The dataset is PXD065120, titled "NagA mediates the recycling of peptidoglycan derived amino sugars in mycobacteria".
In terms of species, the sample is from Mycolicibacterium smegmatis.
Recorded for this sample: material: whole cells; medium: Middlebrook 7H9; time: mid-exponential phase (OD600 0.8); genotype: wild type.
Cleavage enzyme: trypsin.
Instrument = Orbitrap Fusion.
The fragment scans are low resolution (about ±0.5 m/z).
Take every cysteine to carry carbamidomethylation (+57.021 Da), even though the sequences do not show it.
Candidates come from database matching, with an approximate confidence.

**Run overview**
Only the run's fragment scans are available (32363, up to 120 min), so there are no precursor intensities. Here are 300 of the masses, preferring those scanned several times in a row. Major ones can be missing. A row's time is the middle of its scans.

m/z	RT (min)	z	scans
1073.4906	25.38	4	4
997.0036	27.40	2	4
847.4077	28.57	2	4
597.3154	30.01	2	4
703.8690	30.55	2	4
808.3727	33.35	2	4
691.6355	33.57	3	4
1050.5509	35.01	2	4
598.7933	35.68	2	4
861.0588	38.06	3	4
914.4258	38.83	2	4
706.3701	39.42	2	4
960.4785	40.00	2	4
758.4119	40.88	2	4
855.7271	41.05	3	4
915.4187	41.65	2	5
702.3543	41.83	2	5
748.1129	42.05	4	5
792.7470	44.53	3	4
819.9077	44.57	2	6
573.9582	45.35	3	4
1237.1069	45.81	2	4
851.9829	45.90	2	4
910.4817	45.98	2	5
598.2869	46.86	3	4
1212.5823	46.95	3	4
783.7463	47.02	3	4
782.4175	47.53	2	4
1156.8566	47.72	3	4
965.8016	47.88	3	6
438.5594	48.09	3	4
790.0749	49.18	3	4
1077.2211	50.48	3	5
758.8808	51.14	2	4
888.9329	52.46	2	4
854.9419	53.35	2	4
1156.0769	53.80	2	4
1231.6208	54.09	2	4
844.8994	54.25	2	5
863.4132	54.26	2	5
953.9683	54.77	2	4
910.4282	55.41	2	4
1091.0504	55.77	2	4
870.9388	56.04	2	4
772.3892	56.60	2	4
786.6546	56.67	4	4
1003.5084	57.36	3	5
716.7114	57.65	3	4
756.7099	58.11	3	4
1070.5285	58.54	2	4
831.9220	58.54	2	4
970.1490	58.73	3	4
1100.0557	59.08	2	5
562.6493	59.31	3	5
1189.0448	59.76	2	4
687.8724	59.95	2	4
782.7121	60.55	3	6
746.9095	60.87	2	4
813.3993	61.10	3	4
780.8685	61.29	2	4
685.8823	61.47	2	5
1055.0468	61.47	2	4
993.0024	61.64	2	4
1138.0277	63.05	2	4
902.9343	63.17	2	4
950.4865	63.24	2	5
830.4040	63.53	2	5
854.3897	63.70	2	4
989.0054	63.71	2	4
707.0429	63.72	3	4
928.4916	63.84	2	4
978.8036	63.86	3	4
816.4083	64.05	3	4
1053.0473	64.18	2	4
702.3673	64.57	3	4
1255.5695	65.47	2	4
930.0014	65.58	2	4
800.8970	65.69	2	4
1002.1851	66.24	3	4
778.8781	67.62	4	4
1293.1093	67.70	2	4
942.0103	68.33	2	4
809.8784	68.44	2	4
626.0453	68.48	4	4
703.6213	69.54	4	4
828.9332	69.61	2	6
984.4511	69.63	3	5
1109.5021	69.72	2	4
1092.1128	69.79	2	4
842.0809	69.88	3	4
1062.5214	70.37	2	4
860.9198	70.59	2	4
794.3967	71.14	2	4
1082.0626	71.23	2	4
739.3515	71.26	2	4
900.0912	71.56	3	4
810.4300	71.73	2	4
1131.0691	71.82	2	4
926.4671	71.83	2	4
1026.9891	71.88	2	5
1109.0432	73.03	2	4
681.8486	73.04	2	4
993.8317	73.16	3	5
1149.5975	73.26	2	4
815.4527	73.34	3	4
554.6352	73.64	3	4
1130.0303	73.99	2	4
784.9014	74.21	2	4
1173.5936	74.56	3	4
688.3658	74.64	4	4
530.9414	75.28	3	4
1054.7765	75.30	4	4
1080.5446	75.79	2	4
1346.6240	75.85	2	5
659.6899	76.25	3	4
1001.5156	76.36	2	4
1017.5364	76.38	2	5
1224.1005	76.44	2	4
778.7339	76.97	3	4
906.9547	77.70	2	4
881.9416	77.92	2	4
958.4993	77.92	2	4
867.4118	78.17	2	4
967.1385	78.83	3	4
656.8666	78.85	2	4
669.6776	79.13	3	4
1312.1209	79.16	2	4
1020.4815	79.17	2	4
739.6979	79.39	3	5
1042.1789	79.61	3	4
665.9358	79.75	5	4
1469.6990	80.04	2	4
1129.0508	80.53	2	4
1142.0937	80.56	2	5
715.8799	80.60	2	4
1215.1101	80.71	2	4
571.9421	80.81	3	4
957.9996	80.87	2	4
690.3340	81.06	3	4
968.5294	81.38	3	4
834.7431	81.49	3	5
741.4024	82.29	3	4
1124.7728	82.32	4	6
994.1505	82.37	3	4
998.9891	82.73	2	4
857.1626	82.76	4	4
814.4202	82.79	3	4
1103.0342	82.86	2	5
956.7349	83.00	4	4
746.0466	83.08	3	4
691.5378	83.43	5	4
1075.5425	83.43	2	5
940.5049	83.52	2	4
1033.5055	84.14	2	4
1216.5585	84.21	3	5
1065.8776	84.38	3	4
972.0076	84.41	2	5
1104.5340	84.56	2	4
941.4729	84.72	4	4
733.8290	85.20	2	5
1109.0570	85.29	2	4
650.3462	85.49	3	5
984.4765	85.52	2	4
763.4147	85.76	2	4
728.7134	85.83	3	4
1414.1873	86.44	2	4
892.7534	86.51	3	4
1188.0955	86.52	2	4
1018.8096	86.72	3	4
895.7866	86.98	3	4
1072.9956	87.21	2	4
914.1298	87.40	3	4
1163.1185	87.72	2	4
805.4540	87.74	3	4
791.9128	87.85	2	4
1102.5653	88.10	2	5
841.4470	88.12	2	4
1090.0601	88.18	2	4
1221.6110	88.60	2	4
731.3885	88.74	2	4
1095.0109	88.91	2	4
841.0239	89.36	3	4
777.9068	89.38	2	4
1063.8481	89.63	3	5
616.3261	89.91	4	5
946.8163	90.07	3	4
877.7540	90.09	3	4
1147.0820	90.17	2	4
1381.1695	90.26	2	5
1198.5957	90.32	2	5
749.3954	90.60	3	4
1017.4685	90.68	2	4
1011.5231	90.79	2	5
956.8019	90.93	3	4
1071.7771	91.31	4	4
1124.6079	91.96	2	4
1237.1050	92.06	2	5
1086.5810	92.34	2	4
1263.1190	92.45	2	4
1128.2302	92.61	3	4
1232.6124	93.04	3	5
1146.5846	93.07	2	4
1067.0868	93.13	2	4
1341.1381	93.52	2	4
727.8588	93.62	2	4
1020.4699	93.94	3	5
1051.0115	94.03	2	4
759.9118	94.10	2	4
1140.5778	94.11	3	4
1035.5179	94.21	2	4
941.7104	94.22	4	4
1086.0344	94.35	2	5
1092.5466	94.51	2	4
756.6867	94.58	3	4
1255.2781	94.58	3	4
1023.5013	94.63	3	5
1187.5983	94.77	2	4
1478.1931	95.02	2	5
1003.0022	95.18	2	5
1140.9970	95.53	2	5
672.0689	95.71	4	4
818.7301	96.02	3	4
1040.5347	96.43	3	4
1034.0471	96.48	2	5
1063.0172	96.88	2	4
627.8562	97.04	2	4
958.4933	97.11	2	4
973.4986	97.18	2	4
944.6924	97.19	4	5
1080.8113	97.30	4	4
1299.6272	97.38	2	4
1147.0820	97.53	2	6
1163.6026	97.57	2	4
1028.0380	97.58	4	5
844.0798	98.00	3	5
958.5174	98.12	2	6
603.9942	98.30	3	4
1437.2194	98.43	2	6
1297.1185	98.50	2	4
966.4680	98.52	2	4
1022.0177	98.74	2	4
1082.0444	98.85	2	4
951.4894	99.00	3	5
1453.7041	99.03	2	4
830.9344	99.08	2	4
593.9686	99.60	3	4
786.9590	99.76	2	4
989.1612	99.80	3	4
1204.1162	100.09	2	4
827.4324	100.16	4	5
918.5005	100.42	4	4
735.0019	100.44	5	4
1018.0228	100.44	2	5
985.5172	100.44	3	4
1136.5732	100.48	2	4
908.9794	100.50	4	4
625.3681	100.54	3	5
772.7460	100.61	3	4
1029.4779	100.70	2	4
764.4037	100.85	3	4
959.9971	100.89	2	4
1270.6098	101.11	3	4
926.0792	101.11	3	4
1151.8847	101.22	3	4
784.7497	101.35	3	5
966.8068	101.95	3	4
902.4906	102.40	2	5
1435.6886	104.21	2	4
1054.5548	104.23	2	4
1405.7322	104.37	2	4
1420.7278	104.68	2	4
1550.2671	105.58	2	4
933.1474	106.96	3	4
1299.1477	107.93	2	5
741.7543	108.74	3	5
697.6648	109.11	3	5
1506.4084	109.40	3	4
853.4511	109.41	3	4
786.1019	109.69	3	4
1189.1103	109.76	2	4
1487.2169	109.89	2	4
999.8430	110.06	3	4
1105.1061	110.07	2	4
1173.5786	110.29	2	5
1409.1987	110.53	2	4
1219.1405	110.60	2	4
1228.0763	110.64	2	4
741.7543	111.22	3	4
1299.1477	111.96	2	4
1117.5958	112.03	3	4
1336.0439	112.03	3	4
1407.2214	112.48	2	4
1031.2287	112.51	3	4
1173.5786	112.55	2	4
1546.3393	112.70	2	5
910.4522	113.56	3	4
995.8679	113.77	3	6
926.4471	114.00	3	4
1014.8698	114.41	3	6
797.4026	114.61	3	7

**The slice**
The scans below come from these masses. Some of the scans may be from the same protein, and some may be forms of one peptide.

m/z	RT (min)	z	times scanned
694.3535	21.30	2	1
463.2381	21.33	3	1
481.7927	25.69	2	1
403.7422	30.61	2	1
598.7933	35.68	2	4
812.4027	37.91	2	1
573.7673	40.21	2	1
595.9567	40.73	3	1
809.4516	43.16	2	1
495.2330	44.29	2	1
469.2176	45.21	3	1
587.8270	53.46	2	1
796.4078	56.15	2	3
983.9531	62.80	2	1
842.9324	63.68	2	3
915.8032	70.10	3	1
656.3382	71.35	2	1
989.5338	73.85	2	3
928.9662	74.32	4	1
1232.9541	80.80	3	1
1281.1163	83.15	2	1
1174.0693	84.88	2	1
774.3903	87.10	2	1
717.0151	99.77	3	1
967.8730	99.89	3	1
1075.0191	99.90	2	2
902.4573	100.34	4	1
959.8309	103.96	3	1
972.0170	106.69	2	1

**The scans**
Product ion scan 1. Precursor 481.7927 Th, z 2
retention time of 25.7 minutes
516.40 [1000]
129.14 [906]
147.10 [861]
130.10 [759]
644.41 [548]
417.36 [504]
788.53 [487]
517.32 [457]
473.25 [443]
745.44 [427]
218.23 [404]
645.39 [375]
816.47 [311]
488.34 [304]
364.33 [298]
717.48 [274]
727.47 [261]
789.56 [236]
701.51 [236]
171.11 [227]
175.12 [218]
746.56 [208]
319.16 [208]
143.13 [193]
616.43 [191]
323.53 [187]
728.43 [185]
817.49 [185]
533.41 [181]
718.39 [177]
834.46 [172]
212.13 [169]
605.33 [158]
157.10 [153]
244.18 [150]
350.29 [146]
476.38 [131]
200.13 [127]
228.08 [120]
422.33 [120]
Possible peptides:
- RFLVQTAK | 99%
From: ATP-binding protein (MSMEG_1934, A0QTR2)
Peak identities:
516.40: b4
129.14: a1
147.10: y1
644.41: b5
417.36: b3
517.32: b4 13C
745.44: b6
218.23: y2
816.47: b7
717.48: a6
727.47: b6-H2O
746.56: b6 13C
319.16: y3
616.43: a5
817.49: b7 13C
200.13: y2-H2O

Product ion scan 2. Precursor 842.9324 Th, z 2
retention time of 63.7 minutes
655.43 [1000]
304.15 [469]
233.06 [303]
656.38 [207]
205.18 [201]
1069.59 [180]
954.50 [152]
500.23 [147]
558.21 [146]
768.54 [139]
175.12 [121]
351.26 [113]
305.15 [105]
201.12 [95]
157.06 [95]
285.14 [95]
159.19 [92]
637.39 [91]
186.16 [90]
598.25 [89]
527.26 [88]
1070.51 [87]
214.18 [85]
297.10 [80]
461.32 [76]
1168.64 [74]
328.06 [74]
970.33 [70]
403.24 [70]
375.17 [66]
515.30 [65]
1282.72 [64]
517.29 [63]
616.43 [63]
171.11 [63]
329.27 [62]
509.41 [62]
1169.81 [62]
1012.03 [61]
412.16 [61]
Possible peptides:
- TMAVNVDGELPPGVSAK | 99%
From: 3-isopropylmalate dehydratase large subunit (leuC, A0QUY9)
Peak identities:
655.43: y7
304.15: b3
233.06: b2
656.38: y7 13C
205.18: a2
1069.59: y11
954.50: y10
500.23: b5-NH3
558.21: y6
768.54: y8
201.12: y2-NH3
637.39: y7-H2O
598.25: b6-H2O
1070.51: y11 13C
461.32: y5
1168.64: y12
403.24: b4
375.17: a4
1282.72: y13
517.29: b5
616.43: b6
1169.81: y12 13C

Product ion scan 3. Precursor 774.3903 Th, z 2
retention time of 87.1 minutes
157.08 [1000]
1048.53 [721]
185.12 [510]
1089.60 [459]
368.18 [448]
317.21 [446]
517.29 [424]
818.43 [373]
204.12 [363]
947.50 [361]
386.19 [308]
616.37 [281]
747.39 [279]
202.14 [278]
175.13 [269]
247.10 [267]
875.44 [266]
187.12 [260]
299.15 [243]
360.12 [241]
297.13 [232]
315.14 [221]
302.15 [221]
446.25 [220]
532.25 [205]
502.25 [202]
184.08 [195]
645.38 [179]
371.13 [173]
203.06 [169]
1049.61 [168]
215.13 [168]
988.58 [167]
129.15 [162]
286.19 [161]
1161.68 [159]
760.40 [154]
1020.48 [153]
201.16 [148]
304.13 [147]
Possible peptides:
- MDLVTLDDISGAAAR | 99%
From: threonine ammonia-lyase (MSMEG_3532, A0QY48)
Peak identities:
157.08: y1-H2O
1089.60: y11
317.21: y3
175.13: y1
247.10: b2
875.44: y9
299.15: y3-H2O
360.12: b3
532.25: y6
645.38: y7
371.13: y4-NH3
988.58: y10
760.40: y8

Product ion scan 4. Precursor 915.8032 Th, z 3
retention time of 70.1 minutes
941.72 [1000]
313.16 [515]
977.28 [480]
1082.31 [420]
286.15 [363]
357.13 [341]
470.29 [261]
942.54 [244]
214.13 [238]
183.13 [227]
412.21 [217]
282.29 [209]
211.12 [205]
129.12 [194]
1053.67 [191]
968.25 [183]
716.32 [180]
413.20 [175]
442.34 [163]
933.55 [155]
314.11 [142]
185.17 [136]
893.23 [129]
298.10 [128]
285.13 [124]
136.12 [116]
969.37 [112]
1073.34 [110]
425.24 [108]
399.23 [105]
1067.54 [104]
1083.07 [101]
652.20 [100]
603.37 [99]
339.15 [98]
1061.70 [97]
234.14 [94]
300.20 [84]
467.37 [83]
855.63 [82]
Possible peptides:
- LGDLALPIAPGTGSGTGAEVHDLQHYR | 90%
From: Putative maltooligosyltrehalose synthase (MSMEG3192, A4ZHS7)
Peak identities:
941.72: y18²⁺
977.28: y19²⁺
1082.31: y21²⁺
286.15: b3
470.29: b5
968.25: y7 or y19-H2O²⁺
716.32: y5
893.23: y17²⁺
136.12: Imm-Y
399.23: b4
1067.54: y8
603.37: y4
855.63: y16-H2O²⁺

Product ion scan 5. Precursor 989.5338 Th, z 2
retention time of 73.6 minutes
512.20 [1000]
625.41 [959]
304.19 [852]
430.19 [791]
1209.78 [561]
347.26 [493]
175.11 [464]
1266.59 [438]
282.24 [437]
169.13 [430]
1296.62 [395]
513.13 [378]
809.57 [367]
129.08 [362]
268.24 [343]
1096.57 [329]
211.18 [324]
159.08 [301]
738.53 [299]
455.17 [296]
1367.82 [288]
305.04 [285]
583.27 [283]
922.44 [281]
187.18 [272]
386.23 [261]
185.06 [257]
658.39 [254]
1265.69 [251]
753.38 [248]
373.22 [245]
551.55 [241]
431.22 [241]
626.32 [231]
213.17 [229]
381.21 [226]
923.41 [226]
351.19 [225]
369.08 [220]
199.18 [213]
Possible peptides:
- LPAVTEASGTELALPAAPNR | 99%
From: D-alanine--D-alanine ligase (ddl, A0QUZ7)
Peak identities:
625.41: y6
1209.78: y12
175.11: y1
282.24: b3
1296.62: y13
809.57: y8
211.18: b2
738.53: y7
1367.82: y14
583.27: a6
922.44: y9
386.23: y3
626.32: y6 13C
381.21: b4

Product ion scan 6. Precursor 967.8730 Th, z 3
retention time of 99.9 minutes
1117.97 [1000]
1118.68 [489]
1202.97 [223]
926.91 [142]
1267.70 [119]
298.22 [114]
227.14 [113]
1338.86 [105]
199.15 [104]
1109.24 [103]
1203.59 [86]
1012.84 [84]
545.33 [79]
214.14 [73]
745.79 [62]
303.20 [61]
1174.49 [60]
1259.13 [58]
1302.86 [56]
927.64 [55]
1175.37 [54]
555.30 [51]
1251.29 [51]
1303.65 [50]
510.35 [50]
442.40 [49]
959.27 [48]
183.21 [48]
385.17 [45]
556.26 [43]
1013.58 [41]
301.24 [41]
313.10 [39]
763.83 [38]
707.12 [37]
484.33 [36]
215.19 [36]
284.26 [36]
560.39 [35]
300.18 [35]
Possible peptides:
- LLAAEGLPIGDQVVLRPGVETLDLEQR | 90%
From: D-alanine--D-alanine ligase (ddl, A0QUZ7)
Peak identities:
1117.97: y20²⁺
1202.97: y22²⁺
926.91: y16²⁺
298.22: b3
227.14: b2
199.15: a2
1012.84: y18²⁺
545.33: y4
303.20: y2
1302.86: y24²⁺
555.30: b6

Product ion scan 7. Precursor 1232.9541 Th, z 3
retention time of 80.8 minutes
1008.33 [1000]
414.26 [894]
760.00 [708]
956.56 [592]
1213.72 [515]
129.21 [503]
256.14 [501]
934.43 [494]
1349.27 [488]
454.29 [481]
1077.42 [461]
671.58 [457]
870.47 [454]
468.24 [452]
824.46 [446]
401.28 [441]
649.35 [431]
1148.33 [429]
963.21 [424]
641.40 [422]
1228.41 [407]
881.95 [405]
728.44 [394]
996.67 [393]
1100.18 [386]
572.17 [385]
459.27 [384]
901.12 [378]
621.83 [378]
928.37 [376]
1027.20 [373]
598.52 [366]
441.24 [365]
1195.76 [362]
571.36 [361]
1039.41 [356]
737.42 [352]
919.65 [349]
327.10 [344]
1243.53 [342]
Possible peptides:
- GVVAYSSGNHAQAVAYAAAAYGVPAHIVMPEETPAVK | 90%
From: threonine ammonia-lyase (MSMEG_3532, A0QY48)
Peak identities:
414.26: y4
760.00: y14²⁺
1213.72: y11
256.14: b3
671.58: b14²⁺
870.47: y8
1228.41: y24²⁺
621.83: b13²⁺
919.65: y17²⁺
327.10: b4

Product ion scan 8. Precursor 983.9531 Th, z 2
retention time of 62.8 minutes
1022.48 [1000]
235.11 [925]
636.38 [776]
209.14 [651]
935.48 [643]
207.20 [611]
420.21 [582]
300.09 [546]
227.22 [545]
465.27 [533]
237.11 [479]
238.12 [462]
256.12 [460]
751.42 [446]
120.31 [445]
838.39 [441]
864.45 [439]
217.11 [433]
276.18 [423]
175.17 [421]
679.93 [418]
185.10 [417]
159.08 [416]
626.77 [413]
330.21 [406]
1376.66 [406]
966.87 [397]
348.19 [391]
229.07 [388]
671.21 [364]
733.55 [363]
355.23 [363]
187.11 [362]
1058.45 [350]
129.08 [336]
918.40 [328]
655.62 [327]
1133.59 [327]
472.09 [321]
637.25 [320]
Possible peptides:
- FSLDAGPEQSAIDSESSAR | 99%
From: RNA polymerase sigma-70 factor (MSMEG_1599, A0QSU0)
Peak identities:
1022.48: y10
235.11: b2
636.38: y6
935.48: y9
207.20: a2
420.21: y4
751.42: y7
864.45: y8
217.11: b2-H2O
175.17: y1
330.21: b3-H2O
1376.66: y13
348.19: b3
637.25: y6 13C

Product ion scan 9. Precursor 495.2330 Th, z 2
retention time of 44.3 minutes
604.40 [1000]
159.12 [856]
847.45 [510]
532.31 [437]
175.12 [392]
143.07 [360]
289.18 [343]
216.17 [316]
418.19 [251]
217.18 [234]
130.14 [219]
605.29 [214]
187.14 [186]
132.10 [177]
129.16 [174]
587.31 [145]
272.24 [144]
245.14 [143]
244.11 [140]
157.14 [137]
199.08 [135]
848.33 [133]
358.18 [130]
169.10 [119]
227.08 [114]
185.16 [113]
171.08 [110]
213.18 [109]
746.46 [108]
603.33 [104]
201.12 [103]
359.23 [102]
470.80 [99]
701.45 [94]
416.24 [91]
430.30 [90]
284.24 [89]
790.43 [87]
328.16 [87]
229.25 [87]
Possible peptides:
- AAGWWENR | 99%
From: Long-chain-fatty-acid--CoA ligase FadD13 (MSMEG_4112, A0QZQ6)
Peak identities:
604.40: y4
159.12: Imm-W
847.45: y6
175.12: y1
143.07: b2
289.18: y2
418.19: y3
605.29: y4 13C
587.31: y4-NH3
157.14: y1-H2O
848.33: y6 13C
358.18: a4
701.45: b6
790.43: y5

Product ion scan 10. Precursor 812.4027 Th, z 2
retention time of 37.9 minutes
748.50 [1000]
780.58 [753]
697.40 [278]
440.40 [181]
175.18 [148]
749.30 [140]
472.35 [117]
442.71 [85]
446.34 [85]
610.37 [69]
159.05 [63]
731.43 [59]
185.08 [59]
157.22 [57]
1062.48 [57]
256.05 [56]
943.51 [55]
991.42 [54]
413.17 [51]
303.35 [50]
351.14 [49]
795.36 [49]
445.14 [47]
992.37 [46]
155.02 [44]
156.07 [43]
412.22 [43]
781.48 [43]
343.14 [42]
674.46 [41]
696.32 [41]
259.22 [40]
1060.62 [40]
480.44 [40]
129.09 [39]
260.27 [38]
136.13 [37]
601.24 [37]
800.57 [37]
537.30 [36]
Possible peptides:
- ALAYM(ox)DLRPGTPM(ox)R | 90%
From: 3-isopropylmalate dehydratase large subunit (leuC, A0QUY9)
Peak identities:
175.18: y1
472.35: y8²⁺
185.08: b2
256.05: b3
943.51: y8
674.46: y6
136.13: Imm-Y

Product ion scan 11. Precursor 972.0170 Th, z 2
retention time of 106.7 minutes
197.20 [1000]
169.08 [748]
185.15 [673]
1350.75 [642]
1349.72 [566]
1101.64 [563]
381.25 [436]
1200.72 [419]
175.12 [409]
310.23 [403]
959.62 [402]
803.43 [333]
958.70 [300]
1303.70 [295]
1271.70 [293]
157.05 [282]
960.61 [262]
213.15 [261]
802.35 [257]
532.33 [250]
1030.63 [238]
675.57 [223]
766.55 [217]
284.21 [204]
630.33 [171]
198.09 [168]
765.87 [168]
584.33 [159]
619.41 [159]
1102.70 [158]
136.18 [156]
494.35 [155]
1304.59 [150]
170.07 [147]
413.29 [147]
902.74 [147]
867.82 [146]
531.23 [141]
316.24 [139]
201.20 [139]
Possible peptides:
- IVDDTGAAVAAGVVGDLLMR | 99%
From: Long-chain-fatty-acid--CoA ligase FadD13 (MSMEG_4112, A0QZQ6)
Peak identities:
185.15: a2
1101.64: y11
1200.72: y12
175.12: y1
310.23: b3-H2O
959.62: y9
803.43: y7
1271.70: y13
157.05: y1-H2O
960.61: y9 13C
213.15: b2
532.33: y4
1030.63: y10
630.33: y5-NH3
1102.70: y11 13C

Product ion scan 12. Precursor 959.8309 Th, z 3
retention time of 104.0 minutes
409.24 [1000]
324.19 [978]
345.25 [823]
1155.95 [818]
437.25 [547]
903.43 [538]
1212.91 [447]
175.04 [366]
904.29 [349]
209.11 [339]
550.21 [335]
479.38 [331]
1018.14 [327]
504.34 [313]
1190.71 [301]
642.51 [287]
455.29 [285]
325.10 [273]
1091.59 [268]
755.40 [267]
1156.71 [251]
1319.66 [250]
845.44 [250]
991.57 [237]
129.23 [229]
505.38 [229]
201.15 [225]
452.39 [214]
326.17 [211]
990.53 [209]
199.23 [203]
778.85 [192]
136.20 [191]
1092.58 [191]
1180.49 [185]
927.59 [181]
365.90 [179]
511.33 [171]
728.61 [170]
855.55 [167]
Possible peptides:
- EPDLIYIDLHLVHEVTSPQAFDGLR | 90%
From: 3-isopropylmalate dehydratase large subunit (leuC, A0QUY9)
Peak identities:
324.19: b3-H2O
345.25: y3
1155.95: y20²⁺
437.25: b4-H2O
903.43: y8
175.04: y1
904.29: y8 13C
209.11: b2-H2O
550.21: b5-H2O
1190.71: y11
455.29: b4
1091.59: y10
1319.66: y12
845.44: b22³⁺
452.39: y8²⁺
990.53: y9
199.23: a2
778.85: y14²⁺
136.20: Imm-Y
1092.58: y10 13C

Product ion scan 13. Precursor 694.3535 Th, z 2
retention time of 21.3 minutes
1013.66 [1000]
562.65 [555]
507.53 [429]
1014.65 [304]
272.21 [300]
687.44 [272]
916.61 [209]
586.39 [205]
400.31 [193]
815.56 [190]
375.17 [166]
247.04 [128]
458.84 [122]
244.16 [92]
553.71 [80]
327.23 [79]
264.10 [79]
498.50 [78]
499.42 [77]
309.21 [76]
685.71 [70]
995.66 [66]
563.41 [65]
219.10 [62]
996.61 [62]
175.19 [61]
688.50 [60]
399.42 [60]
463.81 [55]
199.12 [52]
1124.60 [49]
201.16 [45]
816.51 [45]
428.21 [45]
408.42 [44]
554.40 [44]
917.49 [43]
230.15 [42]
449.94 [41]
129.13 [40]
Possible peptides:
- MDQPTQTSVKPR | 99%
From: 3-isopropylmalate dehydratase large subunit (leuC, A0QUY9)
Peak identities:
1013.66: y9
562.65: y10-H2O²⁺
507.53: y9²⁺
1014.65: y9 13C
272.21: y2
687.44: y6
916.61: y8
586.39: y5
400.31: y3
815.56: y7
375.17: b3
247.04: b2
458.84: y8²⁺
499.42: y4
995.66: y9-H2O
219.10: a2
175.19: y1
688.50: y6 13C
399.42: y7-H2O²⁺
1124.60: y10-NH3
816.51: y7 13C
408.42: y7²⁺
917.49: y8 13C
449.94: y8-H2O²⁺

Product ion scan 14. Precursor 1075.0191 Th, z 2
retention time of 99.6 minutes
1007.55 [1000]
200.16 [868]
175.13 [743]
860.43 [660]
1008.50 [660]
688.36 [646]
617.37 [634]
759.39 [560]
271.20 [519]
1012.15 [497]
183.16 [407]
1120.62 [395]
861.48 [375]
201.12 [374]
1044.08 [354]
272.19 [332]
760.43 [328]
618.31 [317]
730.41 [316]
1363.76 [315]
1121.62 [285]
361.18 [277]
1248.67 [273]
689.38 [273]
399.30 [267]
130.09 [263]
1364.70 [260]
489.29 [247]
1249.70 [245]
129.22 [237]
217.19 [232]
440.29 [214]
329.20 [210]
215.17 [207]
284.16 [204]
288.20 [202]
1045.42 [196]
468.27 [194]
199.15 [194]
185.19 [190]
Possible peptides:
- AQAESEGLDQIFTAAGAQWR | 99%
From: 3-isopropylmalate dehydratase large subunit (leuC, A0QUY9)
Peak identities:
1007.55: y9
200.16: b2
175.13: y1
860.43: y8
1008.50: y9 13C
688.36: y6
617.37: y5
759.39: y7
271.20: b3
183.16: b2-NH3
1120.62: y10
861.48: y8 13C
760.43: y7 13C
618.31: y5 13C
1363.76: y12
1121.62: y10 13C
361.18: y2
1248.67: y11
689.38: y6 13C
1364.70: y12 13C
489.29: y3
1249.70: y11 13C

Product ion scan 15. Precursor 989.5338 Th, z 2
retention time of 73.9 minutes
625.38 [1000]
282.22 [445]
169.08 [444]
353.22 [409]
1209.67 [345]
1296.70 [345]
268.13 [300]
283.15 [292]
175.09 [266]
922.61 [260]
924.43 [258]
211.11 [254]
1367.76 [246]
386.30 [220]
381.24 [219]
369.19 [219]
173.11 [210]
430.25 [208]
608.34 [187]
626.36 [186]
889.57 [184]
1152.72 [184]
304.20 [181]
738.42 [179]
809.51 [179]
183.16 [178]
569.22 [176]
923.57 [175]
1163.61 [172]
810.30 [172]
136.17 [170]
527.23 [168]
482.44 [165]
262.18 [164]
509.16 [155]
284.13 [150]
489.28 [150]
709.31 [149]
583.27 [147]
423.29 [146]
The same precursor as scan 5 and at about the same time. Recurring here: that scan's y3, y6, y7, y8, y9, y12, y13 and y14.
Possible peptides:
- LPAVTEASGTELALPAAPNR | 99%
From: D-alanine--D-alanine ligase (ddl, A0QUZ7)
Peak identities:
625.38: y6
282.22: b3
353.22: a4
1209.67: y12
1296.70: y13
175.09: y1
922.61: y9
211.11: b2
1367.76: y14
386.30: y3
381.24: b4
369.19: y3-NH3
608.34: y6-NH3
626.36: y6 13C
1152.72: y11
738.42: y7
809.51: y8
183.16: a2
923.57: y9 13C
482.44: b5

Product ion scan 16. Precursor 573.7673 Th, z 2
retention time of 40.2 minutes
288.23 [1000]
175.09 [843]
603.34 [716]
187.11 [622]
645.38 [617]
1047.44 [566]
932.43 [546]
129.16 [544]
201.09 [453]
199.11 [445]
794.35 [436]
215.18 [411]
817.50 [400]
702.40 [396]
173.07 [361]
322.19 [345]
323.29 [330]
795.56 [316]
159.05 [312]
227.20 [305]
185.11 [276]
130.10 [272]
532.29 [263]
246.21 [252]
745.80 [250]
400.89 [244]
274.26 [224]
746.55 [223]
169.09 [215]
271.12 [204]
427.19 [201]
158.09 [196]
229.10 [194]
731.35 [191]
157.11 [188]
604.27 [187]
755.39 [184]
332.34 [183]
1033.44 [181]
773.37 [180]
Possible peptides:
- VDDDVADEIR | 99%
From: D-alanine--D-alanine ligase (ddl, A0QUZ7)
Peak identities:
288.23: y2
175.09: y1
603.34: y5
187.11: a2
1047.44: y9
932.43: y8
215.18: b2
817.50: y7
702.40: y6
532.29: y4
271.12: y2-NH3
427.19: b4-H2O
158.09: y1-NH3
157.11: y1-H2O
604.27: y5 13C

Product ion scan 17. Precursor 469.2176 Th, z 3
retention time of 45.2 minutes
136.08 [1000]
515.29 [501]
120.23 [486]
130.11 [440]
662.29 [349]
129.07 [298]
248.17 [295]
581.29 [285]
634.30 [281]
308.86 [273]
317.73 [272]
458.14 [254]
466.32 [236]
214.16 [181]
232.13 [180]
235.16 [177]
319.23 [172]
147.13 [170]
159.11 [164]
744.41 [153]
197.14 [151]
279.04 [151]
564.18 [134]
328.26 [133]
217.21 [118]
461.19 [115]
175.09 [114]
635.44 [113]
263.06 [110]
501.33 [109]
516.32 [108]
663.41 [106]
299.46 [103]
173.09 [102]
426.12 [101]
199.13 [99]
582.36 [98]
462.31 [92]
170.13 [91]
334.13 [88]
Possible peptides:
- GREDGFYDFATK | 99%
From: D-alanine--D-alanine ligase (ddl, A0QUZ7)
Peak identities:
136.08: Imm-Y
515.29: b5
120.23: Imm-F
130.11: y1-NH3
662.29: b6
248.17: y2
581.29: y5
458.14: b4
466.32: y4
214.16: b2
319.23: y3
147.13: y1
744.41: y6
197.14: b2-NH3
516.32: b5 13C
663.41: b6 13C
582.36: y5 13C

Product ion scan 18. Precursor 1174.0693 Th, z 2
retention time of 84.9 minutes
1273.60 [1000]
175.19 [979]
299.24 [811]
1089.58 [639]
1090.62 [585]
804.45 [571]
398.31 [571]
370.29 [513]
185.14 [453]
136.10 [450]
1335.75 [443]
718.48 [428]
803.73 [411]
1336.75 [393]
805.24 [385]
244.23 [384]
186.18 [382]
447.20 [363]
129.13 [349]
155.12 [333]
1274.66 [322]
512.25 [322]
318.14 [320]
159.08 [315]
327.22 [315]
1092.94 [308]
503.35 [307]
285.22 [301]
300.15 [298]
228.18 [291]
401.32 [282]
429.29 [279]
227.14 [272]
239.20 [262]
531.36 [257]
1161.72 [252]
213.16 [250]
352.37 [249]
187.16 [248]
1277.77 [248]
Possible peptides:
- LANVLNGQYTPIDDDTAANWR | 90%
From: Long-chain-fatty-acid--CoA ligase FadD13 (MSMEG_4112, A0QZQ6)
Peak identities:
1273.60: y11
175.19: y1
299.24: b3
398.31: b4
370.29: a4
185.14: b2
136.10: Imm-Y
718.48: y6
1274.66: y11 13C
159.08: Imm-W

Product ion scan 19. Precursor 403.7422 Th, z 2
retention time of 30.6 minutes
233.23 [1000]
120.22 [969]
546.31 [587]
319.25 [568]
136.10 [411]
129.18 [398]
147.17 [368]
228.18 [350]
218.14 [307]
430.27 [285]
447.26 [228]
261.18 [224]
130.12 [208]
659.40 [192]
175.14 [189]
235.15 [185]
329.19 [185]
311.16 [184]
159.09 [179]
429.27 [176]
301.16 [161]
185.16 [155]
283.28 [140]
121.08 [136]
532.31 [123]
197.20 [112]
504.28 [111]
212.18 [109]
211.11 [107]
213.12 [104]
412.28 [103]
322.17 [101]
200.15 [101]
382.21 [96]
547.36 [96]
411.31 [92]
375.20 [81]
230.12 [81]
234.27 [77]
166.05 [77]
Against scan 1, this peptide measures about 156.10 Da lighter. The peaks in common include scan 1's y1, y2 and y3. Shifted by that mass: that scan's b3 to 261.18 (b2 here).
Possible peptides:
- FLVQTAK | 99%
From: ATP-binding protein (MSMEG_1934, A0QTR2)
Peak identities:
233.23: a2
546.31: y5
319.25: y3
129.18: y1-H2O
147.17: y1
218.14: y2
430.27: y4-NH3
447.26: y4
261.18: b2
659.40: y6
429.27: y4-H2O
301.16: y3-H2O
200.15: y2-H2O
547.36: y5 13C

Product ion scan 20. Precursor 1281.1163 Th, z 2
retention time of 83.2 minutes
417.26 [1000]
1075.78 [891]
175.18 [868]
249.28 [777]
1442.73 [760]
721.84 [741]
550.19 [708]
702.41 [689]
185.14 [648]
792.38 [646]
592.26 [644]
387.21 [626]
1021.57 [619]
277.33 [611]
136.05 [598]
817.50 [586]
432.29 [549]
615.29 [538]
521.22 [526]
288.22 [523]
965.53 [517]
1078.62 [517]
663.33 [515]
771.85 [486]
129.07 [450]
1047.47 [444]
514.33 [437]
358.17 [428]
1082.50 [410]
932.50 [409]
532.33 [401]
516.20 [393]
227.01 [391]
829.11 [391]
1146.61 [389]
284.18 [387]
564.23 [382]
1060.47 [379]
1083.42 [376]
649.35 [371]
Relative to scan 16, this peptide measures about 1414.70 Da heavier. Shared peaks include that scan's y1, y2, y4, y6, y7, y8 and y9.
Possible peptides:
- YLEDAAELDVPAKVDDDVADEIR | 99%
From: D-alanine--D-alanine ligase (ddl, A0QUZ7)
Peak identities:
417.26: y3
175.18: y1
249.28: a2
1442.73: y13
721.84: y13²⁺
702.41: y6
792.38: b7
592.26: b5
817.50: y7
521.22: b4
288.22: y2
1078.62: y20²⁺
663.33: b6
1047.47: y9
932.50: y8
532.33: y4
829.11: y15²⁺
1146.61: y10

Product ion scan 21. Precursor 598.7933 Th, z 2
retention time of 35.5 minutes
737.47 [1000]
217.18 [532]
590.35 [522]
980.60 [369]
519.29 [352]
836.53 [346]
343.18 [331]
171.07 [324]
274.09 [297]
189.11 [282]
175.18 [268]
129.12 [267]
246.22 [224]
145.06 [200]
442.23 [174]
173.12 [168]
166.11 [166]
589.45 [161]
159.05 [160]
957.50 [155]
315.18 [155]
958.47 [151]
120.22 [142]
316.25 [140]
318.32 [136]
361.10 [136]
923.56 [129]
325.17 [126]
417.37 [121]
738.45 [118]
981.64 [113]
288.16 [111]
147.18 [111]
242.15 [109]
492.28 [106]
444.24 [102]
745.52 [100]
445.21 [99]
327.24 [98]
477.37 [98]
Possible peptides:
- TDGSVFAGSEVK | 99%
From: Long-chain-fatty-acid--CoA ligase FadD13 (MSMEG_4112, A0QZQ6)
Peak identities:
737.47: y7
217.18: b2
590.35: y6
980.60: y10
519.29: y5
836.53: y8
343.18: b4-H2O
274.09: b3
189.11: a2
129.12: y1-H2O
246.22: y2
442.23: b5-H2O
120.22: Imm-F
361.10: b4
923.56: y9
738.45: y7 13C
981.64: y10 13C
147.18: y1
444.24: y4-H2O

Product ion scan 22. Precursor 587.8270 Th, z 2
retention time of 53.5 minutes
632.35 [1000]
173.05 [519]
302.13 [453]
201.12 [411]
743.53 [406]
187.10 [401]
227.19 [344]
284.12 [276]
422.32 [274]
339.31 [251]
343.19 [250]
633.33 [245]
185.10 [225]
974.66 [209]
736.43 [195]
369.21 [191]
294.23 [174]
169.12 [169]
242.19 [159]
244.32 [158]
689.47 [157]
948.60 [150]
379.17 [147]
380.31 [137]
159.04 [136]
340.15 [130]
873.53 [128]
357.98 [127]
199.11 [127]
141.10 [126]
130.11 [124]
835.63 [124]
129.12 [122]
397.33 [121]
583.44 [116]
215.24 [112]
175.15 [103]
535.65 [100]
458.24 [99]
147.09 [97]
Possible peptides:
- AETLQPIGAFK | 99%
From: threonine ammonia-lyase (MSMEG_3532, A0QY48)
Peak identities:
632.35: y6
173.05: a2
302.13: b3
201.12: b2
284.12: b3-H2O
422.32: y4
633.33: y6 13C
974.66: y9
736.43: b7-NH3
294.23: y2
873.53: y8
130.11: y1-NH3
129.12: y1-H2O
397.33: b4-H2O
147.09: y1

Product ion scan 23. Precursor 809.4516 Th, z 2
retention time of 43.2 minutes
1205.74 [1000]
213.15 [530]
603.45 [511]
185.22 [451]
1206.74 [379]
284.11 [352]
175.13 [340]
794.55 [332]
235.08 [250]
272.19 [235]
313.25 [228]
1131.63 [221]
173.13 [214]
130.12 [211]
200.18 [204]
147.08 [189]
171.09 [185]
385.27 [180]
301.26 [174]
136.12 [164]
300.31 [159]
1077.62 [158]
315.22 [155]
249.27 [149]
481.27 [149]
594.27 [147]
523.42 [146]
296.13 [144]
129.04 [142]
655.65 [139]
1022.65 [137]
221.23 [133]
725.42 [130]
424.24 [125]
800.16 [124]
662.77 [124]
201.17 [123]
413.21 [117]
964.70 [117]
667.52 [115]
Possible peptides:
- LVAEPSGAVSLAGYRK | 99%
From: threonine ammonia-lyase (MSMEG_3532, A0QY48)
Peak identities:
1205.74: y12
213.15: b2
603.45: y12²⁺
185.22: a2
1206.74: y12 13C
284.11: b3
794.55: y7
130.12: y1-NH3
147.08: y1
385.27: a4
136.12: Imm-Y
1077.62: b12-H2O
594.27: y5
523.42: y4
129.04: y1-H2O
725.42: b8
413.21: b4
964.70: y9

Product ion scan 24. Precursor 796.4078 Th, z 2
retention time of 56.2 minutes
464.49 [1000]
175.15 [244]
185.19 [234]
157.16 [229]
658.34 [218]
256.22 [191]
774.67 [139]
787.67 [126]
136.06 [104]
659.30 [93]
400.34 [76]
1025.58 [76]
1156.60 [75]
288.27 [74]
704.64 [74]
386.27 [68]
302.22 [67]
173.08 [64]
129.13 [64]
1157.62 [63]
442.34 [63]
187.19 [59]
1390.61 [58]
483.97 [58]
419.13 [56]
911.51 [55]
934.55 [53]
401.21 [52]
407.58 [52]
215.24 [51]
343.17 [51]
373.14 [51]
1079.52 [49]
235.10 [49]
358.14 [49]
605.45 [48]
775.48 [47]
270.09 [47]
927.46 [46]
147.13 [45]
Against scan 10, the neutral mass is about 31.99 Da lighter. The peaks in common include that scan's b2, b3 and y1.
Possible peptides:
- ALAYMDLRPGTPMR | 99%
From: 3-isopropylmalate dehydratase large subunit (leuC, A0QUY9)
Peak identities:
464.49: y8²⁺
175.15: y1
185.19: b2
157.16: a2 or y1-H2O
658.34: y6
256.22: b3
787.67: precursor-H2O²⁺
136.06: Imm-Y
659.30: y6 13C
1025.58: y9-NH3
1156.60: y10-NH3
288.27: y2-H2O
386.27: y3-NH3
1157.62: y10-NH3 13C
1390.61: y12-NH3
419.13: b4
934.55: b8
927.46: y8

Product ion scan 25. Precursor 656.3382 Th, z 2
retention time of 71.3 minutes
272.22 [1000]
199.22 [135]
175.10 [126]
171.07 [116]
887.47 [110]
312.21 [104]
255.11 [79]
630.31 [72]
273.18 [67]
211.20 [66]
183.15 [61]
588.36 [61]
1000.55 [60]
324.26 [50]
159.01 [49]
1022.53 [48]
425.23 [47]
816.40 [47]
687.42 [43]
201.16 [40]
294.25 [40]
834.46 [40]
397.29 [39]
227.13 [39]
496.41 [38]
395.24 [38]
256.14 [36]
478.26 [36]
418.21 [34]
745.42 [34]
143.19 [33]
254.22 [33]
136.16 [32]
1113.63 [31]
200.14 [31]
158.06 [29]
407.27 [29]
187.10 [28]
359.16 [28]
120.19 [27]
Possible peptides:
- TPLLAADWGDPR | 99%
From: threonine ammonia-lyase (MSMEG_3532, A0QY48)
Peak identities:
272.22: y2
199.22: b2
175.10: y1
171.07: a2
887.47: y8
312.21: b3
255.11: y2-NH3
630.31: y5
1000.55: y9
159.01: Imm-W
1022.53: b10-H2O
425.23: b4
816.40: y7
294.25: b3-H2O
397.29: a4
496.41: b5
478.26: b5-H2O
745.42: y6
254.22: y2-H2O
1113.63: y10
158.06: y1-NH3
407.27: b4-H2O

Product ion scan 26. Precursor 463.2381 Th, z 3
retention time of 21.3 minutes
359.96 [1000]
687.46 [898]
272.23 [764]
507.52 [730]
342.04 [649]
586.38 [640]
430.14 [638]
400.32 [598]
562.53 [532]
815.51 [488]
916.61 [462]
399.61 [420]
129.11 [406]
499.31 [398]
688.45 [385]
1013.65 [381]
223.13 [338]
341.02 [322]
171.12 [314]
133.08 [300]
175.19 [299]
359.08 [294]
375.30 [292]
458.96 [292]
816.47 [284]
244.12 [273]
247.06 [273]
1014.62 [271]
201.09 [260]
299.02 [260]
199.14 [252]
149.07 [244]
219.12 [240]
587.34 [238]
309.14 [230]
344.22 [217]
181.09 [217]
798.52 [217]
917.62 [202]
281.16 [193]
Same neutral mass as scan 13, in a different charge state and at about the same time. Shared peaks include scan 13's y4, y5, y6, y7, y8, y8²⁺, y9 and y9²⁺.
Possible peptides:
- MDQPTQTSVKPR | 99%
From: 3-isopropylmalate dehydratase large subunit (leuC, A0QUY9)
Peak identities:
687.46: y6
272.23: y2
507.52: y9²⁺
586.38: y5
400.32: y3
815.51: y7
916.61: y8
499.31: y4
688.45: y6 13C
1013.65: y9
175.19: y1
375.30: b3 or y10-H2O³⁺
458.96: y8²⁺
816.47: y7 13C
247.06: b2
1014.62: y9 13C
219.12: a2
587.34: y5 13C
344.22: y6²⁺
798.52: y7-NH3
917.62: y8 13C

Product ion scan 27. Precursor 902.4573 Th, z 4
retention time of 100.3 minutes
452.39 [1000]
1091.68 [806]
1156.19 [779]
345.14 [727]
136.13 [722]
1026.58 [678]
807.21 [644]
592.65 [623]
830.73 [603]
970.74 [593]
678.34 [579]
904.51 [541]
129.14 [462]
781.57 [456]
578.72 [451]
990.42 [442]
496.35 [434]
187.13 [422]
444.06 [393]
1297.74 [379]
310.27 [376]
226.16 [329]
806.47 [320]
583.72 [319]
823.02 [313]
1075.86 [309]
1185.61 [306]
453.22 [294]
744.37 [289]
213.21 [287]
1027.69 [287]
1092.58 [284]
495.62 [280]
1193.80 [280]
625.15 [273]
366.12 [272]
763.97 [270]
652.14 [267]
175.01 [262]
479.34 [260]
Relative to scan 12, the neutral mass is about 729.33 Da heavier. Recurring here: scan 12's y1, y3, y8²⁺, y9 and y10.
Possible peptides:
- GEGEGTAKEPDLIYIDLHLVHEVTSPQAFDGLR | 90%
From: 3-isopropylmalate dehydratase large subunit (leuC, A0QUY9)
Peak identities:
452.39: y8²⁺
1091.68: y10
345.14: y3
136.13: Imm-Y
1026.58: b19²⁺ or y27³⁺
678.34: y6
990.42: y9
187.13: b2
1297.74: b13
226.16: b3-H2O
806.47: y7
1075.86: b20²⁺
1092.58: y10 13C
495.62: y9²⁺
366.12: b8²⁺
175.01: y1

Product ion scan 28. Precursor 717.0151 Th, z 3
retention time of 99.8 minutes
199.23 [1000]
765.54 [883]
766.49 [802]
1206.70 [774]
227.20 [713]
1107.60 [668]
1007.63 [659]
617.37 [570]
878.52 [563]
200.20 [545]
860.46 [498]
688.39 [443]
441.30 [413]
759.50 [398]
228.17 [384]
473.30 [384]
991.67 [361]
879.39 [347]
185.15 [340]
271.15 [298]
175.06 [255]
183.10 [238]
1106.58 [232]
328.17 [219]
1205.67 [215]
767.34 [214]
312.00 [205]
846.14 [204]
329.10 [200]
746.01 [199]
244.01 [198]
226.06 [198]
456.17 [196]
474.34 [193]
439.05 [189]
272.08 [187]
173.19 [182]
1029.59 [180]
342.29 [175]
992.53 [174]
Same neutral mass as scan 14, at another charge and at about the same time. The peaks in common include that scan's b3, y1, y5, y6, y7, y8 and y9.
Possible peptides:
- AQAESEGLDQIFTAAGAQWR | 99%
From: 3-isopropylmalate dehydratase large subunit (leuC, A0QUY9)
Peak identities:
1007.63: y9
617.37: y5
860.46: y8
688.39: y6
759.50: y7
271.15: b3
175.06: y1
183.10: b2-NH3
1029.59: b10

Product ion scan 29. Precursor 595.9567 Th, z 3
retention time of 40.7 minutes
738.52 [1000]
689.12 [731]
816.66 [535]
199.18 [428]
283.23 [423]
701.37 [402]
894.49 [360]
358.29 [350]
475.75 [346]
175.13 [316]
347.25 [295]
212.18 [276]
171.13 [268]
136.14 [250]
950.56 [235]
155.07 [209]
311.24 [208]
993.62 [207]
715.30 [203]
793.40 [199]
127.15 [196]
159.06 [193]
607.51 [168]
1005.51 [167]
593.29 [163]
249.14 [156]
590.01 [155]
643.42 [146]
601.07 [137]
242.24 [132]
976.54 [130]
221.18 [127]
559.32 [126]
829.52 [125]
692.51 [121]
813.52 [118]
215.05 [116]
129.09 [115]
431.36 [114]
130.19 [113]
Possible peptides:
- GPGVVYGYYDRPDATR | 99%
From: Long-chain-fatty-acid--CoA ligase FadD13 (MSMEG_4112, A0QZQ6)
Peak identities:
738.52: y12²⁺
689.12: y11²⁺
816.66: y14²⁺
283.23: a4
358.29: y6²⁺
175.13: y1
347.25: y3
212.18: b3
136.14: Imm-Y
155.07: b2
311.24: b4
993.62: y8
715.30: y6
793.40: b8
127.15: a2
607.51: y10²⁺
590.01: precursor-H2O³⁺
559.32: y5

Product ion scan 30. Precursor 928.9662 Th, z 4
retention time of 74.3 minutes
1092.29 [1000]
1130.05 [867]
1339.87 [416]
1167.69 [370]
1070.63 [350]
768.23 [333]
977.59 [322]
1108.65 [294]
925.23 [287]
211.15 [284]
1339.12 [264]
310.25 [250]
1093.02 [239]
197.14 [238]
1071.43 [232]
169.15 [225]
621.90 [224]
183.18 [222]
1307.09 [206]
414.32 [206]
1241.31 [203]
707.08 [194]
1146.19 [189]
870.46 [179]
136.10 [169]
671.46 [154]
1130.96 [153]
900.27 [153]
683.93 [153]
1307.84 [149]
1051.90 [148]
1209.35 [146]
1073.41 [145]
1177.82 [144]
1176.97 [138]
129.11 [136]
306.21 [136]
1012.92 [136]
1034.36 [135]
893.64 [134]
Compared with scan 7, the neutral mass is about 16.00 Da heavier. The peaks in common include that scan's b13²⁺, b14²⁺, y4 and y8.
Possible peptides:
- GVVAYSSGNHAQAVAYAAAAYGVPAHIVM(ox)PEETPAVK | 60%
From: threonine ammonia-lyase (MSMEG_3532, A0QY48), if the peptide is right
Peak identities:
1339.87: b28-H2O²⁺
621.90: b13²⁺
414.32: y4
707.08: b15²⁺
870.46: y8
136.10: Imm-Y
671.46: b14²⁺
683.93: y12²⁺ or y20-H2O³⁺
1177.82: y23-H2O²⁺
129.11: a2 or y1-H2O
1034.36: y20²⁺

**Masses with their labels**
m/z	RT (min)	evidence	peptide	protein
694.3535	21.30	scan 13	MDQPTQTSVKPR	leuC
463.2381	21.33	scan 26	MDQPTQTSVKPR	leuC
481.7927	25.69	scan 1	RFLVQTAK	ATP-binding protein (A0QTR2)
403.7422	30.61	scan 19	FLVQTAK	ATP-binding protein (A0QTR2)
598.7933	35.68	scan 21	TDGSVFAGSEVK	Long-chain-fatty-acid--CoA ligase FadD13 (A0QZQ6)
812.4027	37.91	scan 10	ALAYM(ox)DLRPGTPM(ox)R	leuC
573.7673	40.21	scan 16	VDDDVADEIR	ddl
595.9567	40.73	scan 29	GPGVVYGYYDRPDATR	Long-chain-fatty-acid--CoA ligase FadD13 (A0QZQ6)
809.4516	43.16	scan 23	LVAEPSGAVSLAGYRK	threonine ammonia-lyase (A0QY48)
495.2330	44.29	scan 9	AAGWWENR	Long-chain-fatty-acid--CoA ligase FadD13 (A0QZQ6)
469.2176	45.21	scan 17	GREDGFYDFATK	ddl
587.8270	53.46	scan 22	AETLQPIGAFK	threonine ammonia-lyase (A0QY48)
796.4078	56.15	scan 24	ALAYMDLRPGTPMR	leuC
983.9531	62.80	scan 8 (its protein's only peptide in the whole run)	FSLDAGPEQSAIDSESSAR	RNA polymerase sigma-70 factor (A0QSU0) (rests on one peptide)
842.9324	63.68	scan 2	TMAVNVDGELPPGVSAK	leuC
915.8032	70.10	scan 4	LGDLALPIAPGTGSGTGAEVHDLQHYR	Putative maltooligosyltrehalose synthase (A4ZHS7)
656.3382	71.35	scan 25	TPLLAADWGDPR	threonine ammonia-lyase (A0QY48)
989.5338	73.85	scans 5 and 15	LPAVTEASGTELALPAAPNR	ddl
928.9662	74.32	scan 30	GVVAYSSGNHAQAVAYAAAAYGVPAHIVM(ox)PEETPAVK (uncertain)	threonine ammonia-lyase (A0QY48), if the peptide is right
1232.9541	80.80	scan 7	GVVAYSSGNHAQAVAYAAAAYGVPAHIVMPEETPAVK	threonine ammonia-lyase (A0QY48)
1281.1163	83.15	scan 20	YLEDAAELDVPAKVDDDVADEIR	ddl
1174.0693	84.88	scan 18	LANVLNGQYTPIDDDTAANWR	Long-chain-fatty-acid--CoA ligase FadD13 (A0QZQ6)
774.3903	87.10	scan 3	MDLVTLDDISGAAAR	threonine ammonia-lyase (A0QY48)
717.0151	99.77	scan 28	AQAESEGLDQIFTAAGAQWR	leuC
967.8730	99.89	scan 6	LLAAEGLPIGDQVVLRPGVETLDLEQR	ddl
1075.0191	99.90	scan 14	AQAESEGLDQIFTAAGAQWR	leuC
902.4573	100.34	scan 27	GEGEGTAKEPDLIYIDLHLVHEVTSPQAFDGLR	leuC
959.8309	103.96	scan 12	EPDLIYIDLHLVHEVTSPQAFDGLR	leuC
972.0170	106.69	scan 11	IVDDTGAAVAAGVVGDLLMR	Long-chain-fatty-acid--CoA ligase FadD13 (A0QZQ6)

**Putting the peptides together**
- Scans 1 and 19: 2 peptides of ATP-binding protein (MSMEG_1934, A0QTR2). These scans cover residues 49-56 of its 79 residues.
- Scans 2, 10, 12, 13, 14, 24, 26, 27 and 28: 6 peptides of 3-isopropylmalate dehydratase large subunit (leuC, A0QUY9). These scans cover residues 1-12, 27-59, 179-195, 336-349 and 398-417 of its 484 residues.
- Scans 3, 7, 22, 23 and 25: 5 peptides of threonine ammonia-lyase (MSMEG_3532, A0QY48). These scans cover residues 1-15, 23-34, 41-51, 70-106 and 272-287 of its 316 residues. Scan 30 may belong here too.
- Scans 5, 6, 15, 16, 17 and 20: 5 peptides of D-alanine--D-alanine ligase (ddl, A0QUZ7). These scans cover residues 73-92, 158-184 and 265-299 of its 373 residues.
- Scans 9, 11, 18, 21 and 29: 5 peptides of Long-chain-fatty-acid--CoA ligase FadD13 (MSMEG_4112, A0QZQ6). These scans cover residues 9-37 and 376-423 of its 555 residues.